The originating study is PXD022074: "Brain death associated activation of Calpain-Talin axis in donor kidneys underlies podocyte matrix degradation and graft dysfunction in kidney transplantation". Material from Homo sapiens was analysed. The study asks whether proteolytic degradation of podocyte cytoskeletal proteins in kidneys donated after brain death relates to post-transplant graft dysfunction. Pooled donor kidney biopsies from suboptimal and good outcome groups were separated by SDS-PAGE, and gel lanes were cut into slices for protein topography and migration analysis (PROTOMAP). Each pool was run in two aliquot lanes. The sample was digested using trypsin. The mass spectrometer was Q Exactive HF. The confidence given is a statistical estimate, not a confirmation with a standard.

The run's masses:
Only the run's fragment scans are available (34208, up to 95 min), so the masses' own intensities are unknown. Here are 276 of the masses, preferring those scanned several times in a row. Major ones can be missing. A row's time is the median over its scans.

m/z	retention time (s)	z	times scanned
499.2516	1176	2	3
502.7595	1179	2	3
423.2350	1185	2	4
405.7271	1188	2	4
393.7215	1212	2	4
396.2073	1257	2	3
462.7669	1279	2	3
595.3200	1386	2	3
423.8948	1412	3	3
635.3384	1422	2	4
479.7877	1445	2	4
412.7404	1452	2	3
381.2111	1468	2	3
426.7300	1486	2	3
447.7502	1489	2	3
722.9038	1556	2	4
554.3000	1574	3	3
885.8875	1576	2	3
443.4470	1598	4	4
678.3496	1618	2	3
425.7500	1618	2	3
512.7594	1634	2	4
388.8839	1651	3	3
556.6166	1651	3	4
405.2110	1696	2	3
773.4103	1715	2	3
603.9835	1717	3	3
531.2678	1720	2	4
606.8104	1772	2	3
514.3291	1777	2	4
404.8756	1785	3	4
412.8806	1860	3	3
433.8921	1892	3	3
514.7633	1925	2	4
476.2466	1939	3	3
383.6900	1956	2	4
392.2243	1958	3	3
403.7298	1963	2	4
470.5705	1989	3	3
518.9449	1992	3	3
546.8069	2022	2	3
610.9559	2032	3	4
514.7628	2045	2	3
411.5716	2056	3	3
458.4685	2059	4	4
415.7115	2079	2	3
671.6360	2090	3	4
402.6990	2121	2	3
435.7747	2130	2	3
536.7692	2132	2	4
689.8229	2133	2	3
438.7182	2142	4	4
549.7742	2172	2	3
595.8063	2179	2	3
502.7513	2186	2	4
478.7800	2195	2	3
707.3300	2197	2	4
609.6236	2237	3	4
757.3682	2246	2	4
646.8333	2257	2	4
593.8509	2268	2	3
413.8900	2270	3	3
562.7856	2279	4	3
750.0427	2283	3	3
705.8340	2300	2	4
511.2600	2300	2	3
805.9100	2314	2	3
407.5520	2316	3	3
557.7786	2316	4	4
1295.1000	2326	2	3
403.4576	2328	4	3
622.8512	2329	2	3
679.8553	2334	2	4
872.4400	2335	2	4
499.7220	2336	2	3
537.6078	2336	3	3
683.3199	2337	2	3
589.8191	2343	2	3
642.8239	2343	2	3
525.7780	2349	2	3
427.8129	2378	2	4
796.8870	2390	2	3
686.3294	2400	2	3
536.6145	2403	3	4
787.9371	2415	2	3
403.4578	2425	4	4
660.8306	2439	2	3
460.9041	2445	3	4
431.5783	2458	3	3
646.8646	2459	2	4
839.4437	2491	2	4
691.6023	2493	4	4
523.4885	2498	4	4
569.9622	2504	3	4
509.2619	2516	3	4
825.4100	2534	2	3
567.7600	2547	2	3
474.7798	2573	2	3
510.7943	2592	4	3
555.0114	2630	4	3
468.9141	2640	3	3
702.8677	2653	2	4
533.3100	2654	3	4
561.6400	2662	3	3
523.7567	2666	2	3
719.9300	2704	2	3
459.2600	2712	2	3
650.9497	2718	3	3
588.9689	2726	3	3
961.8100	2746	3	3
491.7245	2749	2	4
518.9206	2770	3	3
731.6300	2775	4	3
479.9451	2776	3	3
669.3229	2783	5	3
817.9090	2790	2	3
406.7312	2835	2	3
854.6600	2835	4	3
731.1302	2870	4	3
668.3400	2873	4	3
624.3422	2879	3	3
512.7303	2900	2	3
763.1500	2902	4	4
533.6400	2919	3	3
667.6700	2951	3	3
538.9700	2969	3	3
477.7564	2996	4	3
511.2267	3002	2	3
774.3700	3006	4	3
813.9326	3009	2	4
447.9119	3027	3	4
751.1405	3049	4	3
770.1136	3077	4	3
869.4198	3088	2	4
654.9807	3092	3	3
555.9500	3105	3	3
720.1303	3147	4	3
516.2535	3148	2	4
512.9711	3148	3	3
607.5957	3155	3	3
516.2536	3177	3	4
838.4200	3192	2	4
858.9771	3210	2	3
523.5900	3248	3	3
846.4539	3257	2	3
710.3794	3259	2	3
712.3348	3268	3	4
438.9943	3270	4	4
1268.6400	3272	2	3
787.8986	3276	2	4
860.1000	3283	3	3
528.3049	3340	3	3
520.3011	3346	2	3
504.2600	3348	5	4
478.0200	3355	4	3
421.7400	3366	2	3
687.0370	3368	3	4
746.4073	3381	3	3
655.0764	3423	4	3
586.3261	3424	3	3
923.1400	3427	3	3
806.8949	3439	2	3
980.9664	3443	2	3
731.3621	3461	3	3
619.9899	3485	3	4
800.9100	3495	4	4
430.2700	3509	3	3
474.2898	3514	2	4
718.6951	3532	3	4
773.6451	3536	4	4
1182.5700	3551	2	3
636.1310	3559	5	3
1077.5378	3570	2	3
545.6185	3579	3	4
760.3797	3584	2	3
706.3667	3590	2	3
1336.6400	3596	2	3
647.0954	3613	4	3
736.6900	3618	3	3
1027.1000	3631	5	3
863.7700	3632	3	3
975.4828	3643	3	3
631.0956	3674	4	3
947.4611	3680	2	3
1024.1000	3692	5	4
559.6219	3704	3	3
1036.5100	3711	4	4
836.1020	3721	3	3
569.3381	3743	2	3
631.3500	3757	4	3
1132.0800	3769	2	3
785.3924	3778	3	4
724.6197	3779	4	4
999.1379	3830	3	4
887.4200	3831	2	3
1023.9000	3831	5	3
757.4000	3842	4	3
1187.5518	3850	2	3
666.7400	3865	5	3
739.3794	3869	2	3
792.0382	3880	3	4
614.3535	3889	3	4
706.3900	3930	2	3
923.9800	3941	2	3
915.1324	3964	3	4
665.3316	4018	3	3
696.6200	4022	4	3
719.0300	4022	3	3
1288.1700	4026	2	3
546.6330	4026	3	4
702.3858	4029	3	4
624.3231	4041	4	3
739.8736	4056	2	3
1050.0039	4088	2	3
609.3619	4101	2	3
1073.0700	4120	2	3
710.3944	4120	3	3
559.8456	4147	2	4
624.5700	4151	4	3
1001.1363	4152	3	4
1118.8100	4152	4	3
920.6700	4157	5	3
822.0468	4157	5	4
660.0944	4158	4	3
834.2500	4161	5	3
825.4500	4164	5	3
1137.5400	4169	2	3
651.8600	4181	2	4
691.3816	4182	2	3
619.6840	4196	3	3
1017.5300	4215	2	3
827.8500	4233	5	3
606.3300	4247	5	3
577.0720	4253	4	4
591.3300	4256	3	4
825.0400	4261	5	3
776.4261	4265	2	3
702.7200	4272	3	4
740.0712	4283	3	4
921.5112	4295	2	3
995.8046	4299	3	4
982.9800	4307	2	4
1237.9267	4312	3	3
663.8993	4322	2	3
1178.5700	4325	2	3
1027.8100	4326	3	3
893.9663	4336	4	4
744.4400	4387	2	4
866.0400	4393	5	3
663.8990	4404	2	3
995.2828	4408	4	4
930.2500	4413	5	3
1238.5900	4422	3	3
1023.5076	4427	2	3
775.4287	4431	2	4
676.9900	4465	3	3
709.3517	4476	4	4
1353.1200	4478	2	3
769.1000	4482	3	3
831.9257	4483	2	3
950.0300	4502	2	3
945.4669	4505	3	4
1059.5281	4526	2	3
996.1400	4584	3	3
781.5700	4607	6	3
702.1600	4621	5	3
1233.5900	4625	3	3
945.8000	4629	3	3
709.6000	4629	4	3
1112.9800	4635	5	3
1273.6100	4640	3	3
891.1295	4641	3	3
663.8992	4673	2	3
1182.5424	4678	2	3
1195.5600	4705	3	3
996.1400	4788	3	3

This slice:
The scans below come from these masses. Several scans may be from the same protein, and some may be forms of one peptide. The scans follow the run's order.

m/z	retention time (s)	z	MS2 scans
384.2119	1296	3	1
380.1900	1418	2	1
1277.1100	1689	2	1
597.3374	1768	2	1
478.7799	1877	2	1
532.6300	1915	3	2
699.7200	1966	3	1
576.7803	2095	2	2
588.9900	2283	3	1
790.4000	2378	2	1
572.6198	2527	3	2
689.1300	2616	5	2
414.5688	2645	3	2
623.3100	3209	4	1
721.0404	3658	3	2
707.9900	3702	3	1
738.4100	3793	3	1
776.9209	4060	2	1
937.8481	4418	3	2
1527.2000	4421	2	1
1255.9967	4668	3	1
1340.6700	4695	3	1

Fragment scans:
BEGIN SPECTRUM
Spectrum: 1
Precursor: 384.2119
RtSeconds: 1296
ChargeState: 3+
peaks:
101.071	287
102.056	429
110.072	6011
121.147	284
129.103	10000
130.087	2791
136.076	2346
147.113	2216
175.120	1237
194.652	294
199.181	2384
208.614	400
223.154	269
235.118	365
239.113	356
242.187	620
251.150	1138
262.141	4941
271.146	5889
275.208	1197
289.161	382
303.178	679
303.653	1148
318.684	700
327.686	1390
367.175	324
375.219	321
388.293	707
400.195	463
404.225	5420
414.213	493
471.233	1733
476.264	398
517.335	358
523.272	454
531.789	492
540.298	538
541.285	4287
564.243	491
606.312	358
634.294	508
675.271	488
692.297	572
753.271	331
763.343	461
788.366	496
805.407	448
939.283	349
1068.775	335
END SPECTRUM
Peptide matches:
#1 AQRDYELKK	high, 99%
Fragment annotation: 129.103 -> y1-18; 130.087 -> y1-17; 136.076 -> immonium Y; 147.113 -> y1; 471.233 -> b4; 275.208 -> y2; 388.293 -> y3; 540.298 -> y8^2; 634.294 -> b5; 531.789 -> y8-17^2; 564.243 -> int. RDYE; 400.195 -> int. QRD; 763.343 -> b6; 102.056 -> immonium E; 476.264 -> y7^2; 517.335 -> y4; 194.652 -> y3^2; 101.071 -> immonium Q

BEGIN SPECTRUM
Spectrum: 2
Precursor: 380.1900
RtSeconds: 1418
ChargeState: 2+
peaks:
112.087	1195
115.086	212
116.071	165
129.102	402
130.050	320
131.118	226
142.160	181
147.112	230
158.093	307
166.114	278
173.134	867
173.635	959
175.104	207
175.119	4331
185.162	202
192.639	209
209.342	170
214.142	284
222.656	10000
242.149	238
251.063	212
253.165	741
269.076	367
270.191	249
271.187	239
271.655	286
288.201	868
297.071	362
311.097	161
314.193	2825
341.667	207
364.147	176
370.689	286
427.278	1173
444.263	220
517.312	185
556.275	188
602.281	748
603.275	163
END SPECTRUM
Peptide matches: no confident match

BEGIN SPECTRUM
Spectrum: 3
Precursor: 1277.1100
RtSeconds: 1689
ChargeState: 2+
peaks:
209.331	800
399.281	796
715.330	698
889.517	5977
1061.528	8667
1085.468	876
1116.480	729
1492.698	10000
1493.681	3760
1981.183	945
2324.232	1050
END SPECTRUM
Peptide matches:
#1 TGPSAGLWGPHRQM[Oxidation]DSSKPM[Oxidation]GAPR	low, 60%
#2 none of these	low, 40%
Fragment annotation: 1492.698 -> b14; 1061.528 -> b11

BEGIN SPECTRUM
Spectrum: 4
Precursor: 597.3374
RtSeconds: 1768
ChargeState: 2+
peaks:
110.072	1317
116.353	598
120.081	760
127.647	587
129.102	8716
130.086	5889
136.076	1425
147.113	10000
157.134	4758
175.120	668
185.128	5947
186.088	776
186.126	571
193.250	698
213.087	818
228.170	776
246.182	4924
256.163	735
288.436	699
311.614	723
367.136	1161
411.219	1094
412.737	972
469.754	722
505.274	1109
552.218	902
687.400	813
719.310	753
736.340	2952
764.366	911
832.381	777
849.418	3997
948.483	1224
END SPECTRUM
Peptide matches:
#1 ALANHNDLVVK	high, 99%
Fragment annotation: 147.113 -> y1; 129.102 -> y1-18; 185.128 -> b2; 130.086 -> y1-17; 246.182 -> y2; 157.134 -> a2; 849.418 -> b8; 736.340 -> b7; 110.072 -> immonium H; 948.483 -> b9; 367.136 -> int. HND; 505.274 -> y9^2; 412.737 -> y7^2; 687.400 -> y6; 832.381 -> b8-17; 228.170 -> a3; 186.088 -> int. AN; 719.310 -> b7-17; 256.163 -> b3; 469.754 -> y8^2

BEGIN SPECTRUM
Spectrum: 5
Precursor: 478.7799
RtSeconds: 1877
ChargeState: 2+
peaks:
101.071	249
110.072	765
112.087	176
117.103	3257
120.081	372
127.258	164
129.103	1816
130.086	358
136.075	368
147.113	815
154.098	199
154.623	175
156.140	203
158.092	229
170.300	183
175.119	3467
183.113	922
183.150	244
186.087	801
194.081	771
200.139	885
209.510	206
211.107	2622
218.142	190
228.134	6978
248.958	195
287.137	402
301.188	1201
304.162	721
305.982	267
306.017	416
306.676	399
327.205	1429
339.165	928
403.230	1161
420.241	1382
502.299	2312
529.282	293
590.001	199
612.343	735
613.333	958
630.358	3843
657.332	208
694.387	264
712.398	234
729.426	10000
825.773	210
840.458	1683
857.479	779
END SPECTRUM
Peptide matches:
#1 VQVQVVER	high, 99%
Fragment annotation: 729.426 -> y6; 228.134 -> b2; 630.358 -> y5; 175.119 -> y1; 211.107 -> b2-17; 502.299 -> y4; 840.458 -> y7-17; 327.205 -> b3; 420.241 -> y7-18^2; 403.230 -> y3; 613.333 -> y5-17; 200.139 -> a2; 857.479 -> y7; 612.343 -> y5-18; 304.162 -> y2; 287.137 -> y2-17; 306.676 -> y5-18^2; 101.071 -> immonium Q; 712.398 -> y6-17; 158.092 -> y1-17; 112.087 -> immonium R-17

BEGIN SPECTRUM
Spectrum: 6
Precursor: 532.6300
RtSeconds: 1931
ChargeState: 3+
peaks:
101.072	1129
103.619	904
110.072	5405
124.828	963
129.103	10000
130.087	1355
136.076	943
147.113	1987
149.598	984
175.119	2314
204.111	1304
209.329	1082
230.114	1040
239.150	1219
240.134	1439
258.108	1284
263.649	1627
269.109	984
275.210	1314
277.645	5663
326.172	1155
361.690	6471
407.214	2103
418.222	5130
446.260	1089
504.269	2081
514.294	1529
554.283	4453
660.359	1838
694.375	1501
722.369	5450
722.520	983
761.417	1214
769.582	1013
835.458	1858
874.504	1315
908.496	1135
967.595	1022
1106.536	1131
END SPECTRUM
Peptide matches:
#1 [Acetyl]-AHRFPALTQEQKK	fairly high, 90%
Fragment annotation: 129.103 -> y1-18; 361.690 -> b6^2; 277.645 -> b4^2; 722.369 -> b6; 110.072 -> immonium H; 554.283 -> b4; 407.214 -> b3; 147.113 -> y1; 835.458 -> b7; 660.359 -> y5; 514.294 -> y4-18; 694.375 -> a6; 130.087 -> y1-17; 874.504 -> y7; 275.210 -> y2; 204.111 -> b3^2; 258.108 -> int. QE; 761.417 -> y6; 326.172 -> b5^2; 101.072 -> immonium Q; 230.114 -> int. TQ

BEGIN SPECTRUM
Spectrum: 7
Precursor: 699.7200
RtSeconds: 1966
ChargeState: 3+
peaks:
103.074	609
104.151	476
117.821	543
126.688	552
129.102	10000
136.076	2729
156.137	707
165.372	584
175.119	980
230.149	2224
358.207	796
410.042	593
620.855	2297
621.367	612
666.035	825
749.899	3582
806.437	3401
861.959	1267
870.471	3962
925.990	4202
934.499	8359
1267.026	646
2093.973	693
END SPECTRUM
Peptide matches:
#1 TKQQIEEQRVQVQVVER	fairly high, 90%
Fragment annotation: 934.499 -> y15^2; 925.990 -> y15-17^2; 870.471 -> y14^2; 749.899 -> y12^2; 806.437 -> y13^2; 620.855 -> y10^2; 230.149 -> b2; 861.959 -> y14-17^2; 175.119 -> y1; 666.035 -> y16^3; 358.207 -> b3

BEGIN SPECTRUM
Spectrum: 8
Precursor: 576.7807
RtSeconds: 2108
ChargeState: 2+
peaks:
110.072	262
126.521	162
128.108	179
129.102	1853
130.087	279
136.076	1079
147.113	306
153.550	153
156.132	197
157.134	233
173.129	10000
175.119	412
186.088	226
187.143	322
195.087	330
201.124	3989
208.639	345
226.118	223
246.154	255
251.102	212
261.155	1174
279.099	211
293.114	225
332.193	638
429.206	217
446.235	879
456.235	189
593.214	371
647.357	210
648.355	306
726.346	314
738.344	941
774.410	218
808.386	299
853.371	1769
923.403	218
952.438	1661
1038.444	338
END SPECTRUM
Peptide matches:
#1 SLVDYENANK	high, 99%
Fragment annotation: 173.129 -> a2; 201.124 -> b2; 129.102 -> y1-18; 853.371 -> y7; 952.438 -> y8; 261.155 -> y2; 136.076 -> immonium Y; 738.344 -> y6; 446.235 -> y4; 332.193 -> y3; 147.113 -> y1; 130.087 -> y1-17; 186.088 -> int. NA; 293.114 -> int. YE; 429.206 -> y4-17; 251.102 -> int. DY-28; 279.099 -> int. DY

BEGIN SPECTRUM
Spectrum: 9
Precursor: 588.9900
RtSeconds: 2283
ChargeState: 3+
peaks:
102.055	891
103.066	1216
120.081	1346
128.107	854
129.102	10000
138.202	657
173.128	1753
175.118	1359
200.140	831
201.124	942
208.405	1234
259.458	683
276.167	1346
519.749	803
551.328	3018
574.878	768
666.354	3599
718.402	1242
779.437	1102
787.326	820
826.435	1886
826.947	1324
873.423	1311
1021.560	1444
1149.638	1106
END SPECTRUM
Peptide matches:
#1 ISESAKQELIDFKTR	high, 99%
Fragment annotation: 666.354 -> y5; 551.328 -> y4; 826.435 -> y14^2; 173.128 -> a2; 1021.560 -> y8; 175.118 -> y1; 120.081 -> immonium F; 276.167 -> y2; 873.423 -> b8; 718.402 -> y12^2; 1149.638 -> y9; 779.437 -> y6; 201.124 -> b2; 102.055 -> immonium E; 200.140 -> int. AK

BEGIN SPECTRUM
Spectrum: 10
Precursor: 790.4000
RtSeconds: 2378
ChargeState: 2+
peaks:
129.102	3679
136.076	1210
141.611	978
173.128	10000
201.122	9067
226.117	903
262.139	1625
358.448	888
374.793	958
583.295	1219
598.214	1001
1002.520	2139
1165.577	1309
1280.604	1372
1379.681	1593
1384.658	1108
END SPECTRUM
Compared with scan 8, this peptide measures about 427.24 Da heavier. Recurring here: scan 8's b2. Moved by the same mass: that scan's y6 to 1165.577 (y10 here), y7 to 1280.604 (y11 here), y8 to 1379.681 (y12 here).
Peptide matches:
#1 SLVDYENANKALDK	fairly high, 90%
Fragment annotation: 173.128 -> a2; 201.122 -> b2; 129.102 -> y1-18; 1002.520 -> y9; 262.139 -> y2; 1379.681 -> y12; 1280.604 -> y11; 1165.577 -> y10; 583.295 -> y10^2; 136.076 -> immonium Y

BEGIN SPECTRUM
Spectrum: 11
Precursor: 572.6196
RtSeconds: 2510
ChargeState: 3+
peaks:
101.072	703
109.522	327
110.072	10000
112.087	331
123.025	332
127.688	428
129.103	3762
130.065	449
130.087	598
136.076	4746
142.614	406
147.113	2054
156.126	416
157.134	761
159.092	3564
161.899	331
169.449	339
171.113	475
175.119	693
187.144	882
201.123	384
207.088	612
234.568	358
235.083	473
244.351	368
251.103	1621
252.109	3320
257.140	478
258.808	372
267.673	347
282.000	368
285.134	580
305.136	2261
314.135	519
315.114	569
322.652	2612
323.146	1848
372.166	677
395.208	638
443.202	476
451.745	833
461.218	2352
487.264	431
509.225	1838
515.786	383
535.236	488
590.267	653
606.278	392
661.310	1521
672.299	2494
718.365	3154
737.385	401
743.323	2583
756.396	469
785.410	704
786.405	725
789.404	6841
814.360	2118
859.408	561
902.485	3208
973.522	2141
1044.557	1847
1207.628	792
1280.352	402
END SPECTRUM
Peptide matches:
#1 HNAWYAALATRPGC[Carbamidomethyl]K	high, 99%
Fragment annotation: 110.072 -> immonium H; 789.404 -> y7; 136.076 -> immonium Y; 129.103 -> y1-18; 159.092 -> immonium W; 252.109 -> b2; 902.485 -> y8; 718.365 -> y6; 743.323 -> b6; 672.299 -> b5; 461.218 -> y4; 305.136 -> b3-18; 973.522 -> y9; 814.360 -> b7; 147.113 -> y1; 323.146 -> b3; 1044.557 -> y10; 509.225 -> b4; 451.745 -> y8^2; 1207.628 -> y11; 372.166 -> b6^2; 395.208 -> y7^2; 130.087 -> y1-17; 315.114 -> int. PGC[Carbamidomethyl]; 235.083 -> b2-17; 487.264 -> y9^2; 112.087 -> immonium R-17

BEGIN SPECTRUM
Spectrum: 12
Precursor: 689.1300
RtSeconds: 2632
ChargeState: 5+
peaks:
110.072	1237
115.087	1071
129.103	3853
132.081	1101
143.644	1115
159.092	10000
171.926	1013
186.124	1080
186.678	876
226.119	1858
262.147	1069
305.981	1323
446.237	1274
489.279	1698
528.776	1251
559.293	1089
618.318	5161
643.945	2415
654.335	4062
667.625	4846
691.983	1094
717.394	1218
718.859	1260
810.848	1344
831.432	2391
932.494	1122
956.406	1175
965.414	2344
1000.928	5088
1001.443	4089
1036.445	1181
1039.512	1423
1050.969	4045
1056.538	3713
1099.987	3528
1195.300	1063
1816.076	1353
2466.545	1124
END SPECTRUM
Peptide matches:
#1 EQHGRDESVHRC[Carbamidomethyl]EPPDAVVWPQNVEQVSR selected as M+1	fairly high, 90%
Fragment annotation: 159.092 -> immonium W; 618.318 -> y5; 1000.928 -> b17^2; 667.625 -> b17^3; 1056.538 -> y9; 1099.987 -> b19^2; 643.945 -> b16^3; 831.432 -> y7; 965.414 -> b16^2; 226.119 -> int. PQ; 489.279 -> y4; 1039.512 -> y9-17; 810.848 -> b13^2; 528.776 -> y9^2; 110.072 -> immonium H; 717.394 -> y6; 956.406 -> b16-18^2; 262.147 -> y2

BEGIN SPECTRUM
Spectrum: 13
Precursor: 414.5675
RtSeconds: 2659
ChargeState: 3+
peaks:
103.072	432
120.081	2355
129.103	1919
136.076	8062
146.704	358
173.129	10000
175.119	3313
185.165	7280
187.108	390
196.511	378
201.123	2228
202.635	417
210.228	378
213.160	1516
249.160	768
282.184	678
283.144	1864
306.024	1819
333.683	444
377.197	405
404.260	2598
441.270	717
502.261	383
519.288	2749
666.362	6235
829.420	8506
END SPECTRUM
Peptide matches:
#1 LVSLYFDTKR	high, 99%
Fragment annotation: 173.129 -> int. SL-28; 829.420 -> y6; 136.076 -> immonium Y; 185.165 -> a2; 666.362 -> y5; 175.119 -> y1; 519.288 -> y4; 404.260 -> y3; 120.081 -> immonium F; 201.123 -> int. SL; 213.160 -> b2; 282.184 -> b3-18; 333.683 -> y5^2; 202.635 -> y3^2; 187.108 -> int. VS; 502.261 -> y4-17

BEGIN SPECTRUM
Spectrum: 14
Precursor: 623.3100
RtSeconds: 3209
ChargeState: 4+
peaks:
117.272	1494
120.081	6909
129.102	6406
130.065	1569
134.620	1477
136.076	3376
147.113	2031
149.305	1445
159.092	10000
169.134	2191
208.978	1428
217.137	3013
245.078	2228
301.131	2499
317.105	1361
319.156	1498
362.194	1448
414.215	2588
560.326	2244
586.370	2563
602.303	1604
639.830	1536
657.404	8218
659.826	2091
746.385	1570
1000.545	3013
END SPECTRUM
Peptide matches:
#1 HYLLSQGWWDEEQEKAWRK selected as M+1	fairly high, 90%
Fragment annotation: 159.092 -> immonium W; 129.102 -> y1-18; 136.076 -> immonium Y; 414.215 -> b3; 301.131 -> b2; 560.326 -> y4; 659.826 -> y10^2; 147.113 -> y1; 602.303 -> y9^2

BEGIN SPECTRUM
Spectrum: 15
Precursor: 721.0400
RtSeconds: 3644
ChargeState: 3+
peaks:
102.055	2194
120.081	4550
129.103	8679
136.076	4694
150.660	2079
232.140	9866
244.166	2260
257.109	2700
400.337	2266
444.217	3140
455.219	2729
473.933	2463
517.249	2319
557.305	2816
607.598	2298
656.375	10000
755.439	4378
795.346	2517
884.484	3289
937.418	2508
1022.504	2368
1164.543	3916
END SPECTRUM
Peptide matches:
#1 YGTMRDNVLNLEVVLPDGR	fairly high, 90%
Fragment annotation: 656.375 -> y6; 232.140 -> y2; 136.076 -> immonium Y; 755.439 -> y7; 1164.543 -> b10; 884.484 -> y8; 444.217 -> y4; 557.305 -> y5; 937.418 -> b8; 102.055 -> immonium E

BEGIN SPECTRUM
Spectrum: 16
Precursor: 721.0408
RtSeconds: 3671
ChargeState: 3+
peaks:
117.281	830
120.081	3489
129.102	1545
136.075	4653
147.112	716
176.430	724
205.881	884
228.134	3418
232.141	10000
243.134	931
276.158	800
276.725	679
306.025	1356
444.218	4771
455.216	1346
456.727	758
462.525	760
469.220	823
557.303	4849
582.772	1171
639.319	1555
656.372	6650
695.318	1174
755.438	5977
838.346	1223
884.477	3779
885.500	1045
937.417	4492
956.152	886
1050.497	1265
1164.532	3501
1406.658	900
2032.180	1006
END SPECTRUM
Same precursor as scan 15 and at about the same time. The peaks in common include scan 15's b8, b10, y2, y4, y5, y6, y7 and y8.
Peptide matches:
#1 YGTMRDNVLNLEVVLPDGR	high, 99%
Fragment annotation: 232.141 -> y2; 656.372 -> y6; 755.438 -> y7; 557.303 -> y5; 444.218 -> y4; 136.075 -> immonium Y; 937.417 -> b8; 884.477 -> y8; 1164.532 -> b10; 228.134 -> int. LN; 639.319 -> b11^2; 1050.497 -> b9; 838.346 -> b7; 695.318 -> b12-17^2; 582.772 -> b10^2; 243.134 -> int. LE; 1406.658 -> b12; 469.220 -> b8^2

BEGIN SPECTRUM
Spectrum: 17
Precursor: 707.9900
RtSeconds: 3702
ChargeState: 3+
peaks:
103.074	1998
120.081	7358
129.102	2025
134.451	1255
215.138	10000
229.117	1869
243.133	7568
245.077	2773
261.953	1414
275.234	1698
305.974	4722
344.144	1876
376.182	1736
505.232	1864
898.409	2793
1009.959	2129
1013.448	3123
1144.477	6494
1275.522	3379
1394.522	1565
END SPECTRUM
Peptide matches:
#1 IEFLDEVMMDAC[Carbamidomethyl]NRYSK selected as M+1	fairly high, 90%
Fragment annotation: 215.138 -> a2; 243.133 -> b2; 120.081 -> immonium F; 1144.477 -> y9; 1275.522 -> y10; 1013.448 -> y8; 898.409 -> y7; 245.077 -> int. DE; 129.102 -> y1-18; 344.144 -> int. DEV; 229.117 -> int. LD; 376.182 -> int. FLD

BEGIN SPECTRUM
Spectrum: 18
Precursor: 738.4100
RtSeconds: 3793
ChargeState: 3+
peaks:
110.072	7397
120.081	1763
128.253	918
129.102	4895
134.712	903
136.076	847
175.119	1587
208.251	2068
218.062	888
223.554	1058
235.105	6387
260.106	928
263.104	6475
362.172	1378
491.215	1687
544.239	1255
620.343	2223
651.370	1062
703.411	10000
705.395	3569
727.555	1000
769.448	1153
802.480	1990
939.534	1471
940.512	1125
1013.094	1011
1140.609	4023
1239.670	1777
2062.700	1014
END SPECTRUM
Peptide matches:
#1 DFVEALKAVVGGSHVSTAAVVR selected as M+1	high, 99%
Fragment annotation: 703.411 -> y7; 110.072 -> immonium H; 263.104 -> b2; 235.105 -> a2; 1140.609 -> y12; 705.395 -> y15^2; 620.343 -> y13^2; 802.480 -> y8; 1239.670 -> y13; 120.081 -> immonium F; 491.215 -> b4; 175.119 -> y1; 939.534 -> y9; 362.172 -> b3; 544.239 -> b5-18; 769.448 -> y16^2

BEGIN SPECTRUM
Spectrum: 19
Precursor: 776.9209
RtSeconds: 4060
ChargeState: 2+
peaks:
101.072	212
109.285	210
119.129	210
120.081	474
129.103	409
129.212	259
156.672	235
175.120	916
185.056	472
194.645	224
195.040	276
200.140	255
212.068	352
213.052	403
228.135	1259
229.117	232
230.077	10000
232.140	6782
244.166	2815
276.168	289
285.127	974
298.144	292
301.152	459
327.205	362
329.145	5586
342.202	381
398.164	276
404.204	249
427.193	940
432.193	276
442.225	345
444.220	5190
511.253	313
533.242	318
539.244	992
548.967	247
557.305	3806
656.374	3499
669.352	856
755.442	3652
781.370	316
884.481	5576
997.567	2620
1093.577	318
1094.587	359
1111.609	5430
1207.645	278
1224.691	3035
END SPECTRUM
Compared with scan 15, the neutral mass is about 608.27 Da lighter. The peaks in common include scan 15's y2, y4, y5, y6, y7 and y8. Shifted by that mass: that scan's b8 to 329.145 (b3 here).
Peptide matches:
#1 DNVLNLEVVLPDGR	high, 99%
Fragment annotation: 230.077 -> b2; 232.140 -> y2; 329.145 -> b3; 884.481 -> y8; 1111.609 -> y10; 444.220 -> y4; 557.305 -> y5; 755.442 -> y7; 656.374 -> y6; 1224.691 -> y11; 997.567 -> y9; 228.135 -> int. LN; 539.244 -> b5-17; 427.193 -> y4-17; 175.120 -> y1; 669.352 -> b6; 301.152 -> a3; 213.052 -> b2-17; 342.202 -> int. LEV; 1094.587 -> y10-17; 212.068 -> b2-18; 442.225 -> b4; 781.370 -> b7-17; 200.140 -> int. LN-28; 229.117 -> int. EV

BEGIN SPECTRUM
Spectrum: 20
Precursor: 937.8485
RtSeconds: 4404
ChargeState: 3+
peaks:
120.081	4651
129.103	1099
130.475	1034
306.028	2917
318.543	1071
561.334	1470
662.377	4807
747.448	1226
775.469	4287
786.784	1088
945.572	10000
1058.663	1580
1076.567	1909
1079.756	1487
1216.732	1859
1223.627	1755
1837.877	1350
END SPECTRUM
Peptide matches:
#1 KSAAGYNLTGLFVGSEGTLGLITATTLR	fairly high, 90%
Fragment annotation: 945.572 -> y9; 662.377 -> y6; 120.081 -> immonium F; 775.469 -> y7; 1076.567 -> b11; 1216.732 -> y12; 1223.627 -> b12; 1058.663 -> y10; 561.334 -> y5

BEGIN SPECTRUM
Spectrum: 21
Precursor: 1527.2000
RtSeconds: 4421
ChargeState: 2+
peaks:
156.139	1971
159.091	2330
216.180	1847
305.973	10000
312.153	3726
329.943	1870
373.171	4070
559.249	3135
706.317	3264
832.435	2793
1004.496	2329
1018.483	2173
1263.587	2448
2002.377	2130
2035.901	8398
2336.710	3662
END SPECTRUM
Peptide matches:
#1 DSGLWFPVDPGADASLC[Carbamidomethyl]GMAATGASGTNAVR selected as M+2	low, 60%
#2 none of these	low, 40%
Fragment annotation: 373.171 -> b4; 312.153 -> int. PVD; 706.317 -> b6; 559.249 -> b5; 832.435 -> y9; 1263.587 -> y14; 159.091 -> immonium W; 1004.496 -> y11

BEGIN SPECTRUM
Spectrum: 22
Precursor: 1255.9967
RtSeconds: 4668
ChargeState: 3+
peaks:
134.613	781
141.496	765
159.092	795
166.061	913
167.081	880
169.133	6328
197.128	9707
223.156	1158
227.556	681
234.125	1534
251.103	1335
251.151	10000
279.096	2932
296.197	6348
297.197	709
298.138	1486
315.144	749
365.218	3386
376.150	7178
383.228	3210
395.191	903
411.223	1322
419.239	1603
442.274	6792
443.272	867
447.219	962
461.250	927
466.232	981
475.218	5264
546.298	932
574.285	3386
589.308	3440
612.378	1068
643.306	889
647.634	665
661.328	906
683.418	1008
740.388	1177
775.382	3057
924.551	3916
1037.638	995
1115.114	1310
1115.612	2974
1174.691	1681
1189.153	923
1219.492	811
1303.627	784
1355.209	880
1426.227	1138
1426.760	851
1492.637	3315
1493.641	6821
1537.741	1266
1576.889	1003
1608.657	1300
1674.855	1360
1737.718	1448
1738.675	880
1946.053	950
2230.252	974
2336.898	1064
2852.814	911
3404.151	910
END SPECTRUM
Peptide matches:
#1 LHPAPEATVAATC[Carbamidomethyl]AFPSVQAAVDSTVHILQAAVPVAR	fairly high, 90%
Fragment annotation: 251.151 -> b2; 442.274 -> y4; 296.197 -> int. VPV; 924.551 -> y9; 1115.612 -> y22^2 13C; 1174.691 -> y11; 419.239 -> b4; 298.138 -> int. APE; 1115.114 -> y22^2; 1537.741 -> b15; 223.156 -> a2; 612.378 -> y6; 683.418 -> y7; 1576.889 -> y15; 1037.638 -> y10; 1946.053 -> y19; 395.191 -> int. PAPE
Looks chimeric with: DYPVVSIEDPFDQDDWGAWQK (2+), giving 279.096 -> b2; 376.150 -> b3; 461.250 -> y3; 475.218 -> b4; 574.285 -> b5; 589.308 -> y5; 775.382 -> y6; 1492.637 -> y12

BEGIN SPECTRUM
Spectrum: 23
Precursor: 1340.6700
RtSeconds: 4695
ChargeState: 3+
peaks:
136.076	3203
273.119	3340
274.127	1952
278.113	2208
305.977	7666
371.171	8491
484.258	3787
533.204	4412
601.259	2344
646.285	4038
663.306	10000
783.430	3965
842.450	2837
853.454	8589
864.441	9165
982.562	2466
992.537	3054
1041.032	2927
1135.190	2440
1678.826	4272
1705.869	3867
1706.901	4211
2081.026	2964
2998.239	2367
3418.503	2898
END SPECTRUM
Peptide matches:
#1 GNTYNIPIC[Carbamidomethyl]LWLLDTYPYN[Deamidated]PPIC[Carbamidomethyl]FVKPTSSMTIK selected as M+2	low, 60%
#2 none of these	low, 40%
Fragment annotation: 663.306 -> b6; 864.441 -> y8; 853.454 -> y15^2; 371.171 -> int. PIC[Carbamidomethyl]; 533.204 -> b5-17; 646.285 -> b6-17; 1705.869 -> y15; 484.258 -> int. IPIC[Carbamidomethyl]; 273.119 -> b3; 136.076 -> immonium Y; 992.537 -> y9; 2081.026 -> y18; 1041.032 -> y18^2; 278.113 -> int. YN

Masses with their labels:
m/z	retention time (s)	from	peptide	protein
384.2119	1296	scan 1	AQRDYELKK	FLOT1
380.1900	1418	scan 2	unknown	-
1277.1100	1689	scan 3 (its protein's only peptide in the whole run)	TGPSAGLWGPHRQM[Oxidation]DSSKPM[Oxidation]GAPR (uncertain)	DEPP1, if the peptide is right (rests on one peptide)
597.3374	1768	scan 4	ALANHNDLVVK	ARMCX1
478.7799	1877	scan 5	VQVQVVER	FLOT1
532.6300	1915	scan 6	[Acetyl]-AHRFPALTQEQKK	ALDOB
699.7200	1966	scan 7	TKQQIEEQRVQVQVVER	FLOT1
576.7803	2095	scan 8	SLVDYENANK	SNX6
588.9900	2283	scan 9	ISESAKQELIDFKTR	SNX6
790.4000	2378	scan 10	SLVDYENANKALDK	SNX6
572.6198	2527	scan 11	HNAWYAALATRPGC[Carbamidomethyl]K	LDHD
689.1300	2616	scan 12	EQHGRDESVHRC[Carbamidomethyl]EPPDAVVWPQNVEQVSR selected as M+1	LDHD
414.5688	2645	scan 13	LVSLYFDTKR	PSMD11
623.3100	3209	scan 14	HYLLSQGWWDEEQEKAWRK selected as M+1	BCKDHA
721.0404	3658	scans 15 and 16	YGTMRDNVLNLEVVLPDGR	LDHD
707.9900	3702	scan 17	IEFLDEVMMDAC[Carbamidomethyl]NRYSK selected as M+1	LDHD
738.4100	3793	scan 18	DFVEALKAVVGGSHVSTAAVVR selected as M+1	LDHD
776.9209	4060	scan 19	DNVLNLEVVLPDGR	LDHD
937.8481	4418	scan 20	KSAAGYNLTGLFVGSEGTLGLITATTLR	LDHD
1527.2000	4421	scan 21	DSGLWFPVDPGADASLC[Carbamidomethyl]GMAATGASGTNAVR selected as M+2 (uncertain)	LDHD, if the peptide is right
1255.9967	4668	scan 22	LHPAPEATVAATC[Carbamidomethyl]AFPSVQAAVDSTVHILQAAVPVAR	LDHD
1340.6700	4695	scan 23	GNTYNIPIC[Carbamidomethyl]LWLLDTYPYN[Deamidated]PPIC[Carbamidomethyl]FVKPTSSMTIK selected as M+2 (uncertain)	TSG101, if the peptide is right

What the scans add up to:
- Scans 1, 5 and 7: 3 peptides of Flotillin-1 (FLOT1, O75955). These scans cover residues 212-220 and 245-261 of its 427 residues.
- Scans 8, 9 and 10: 3 peptides of Sorting nexin-6 (SNX6, Q9UNH7). These scans cover residues 316-329 and 354-368 of its 406 residues.
- Scans 11, 12, 15, 16, 17, 18, 19, 20 and 22: 8 peptides of Probable D-lactate dehydrogenase, mitochondrial (LDHD, Q86WU2). These scans cover residues 30-80, 180-198, 234-315 and 371-385 of its 507 residues. Scan 21 may belong here too.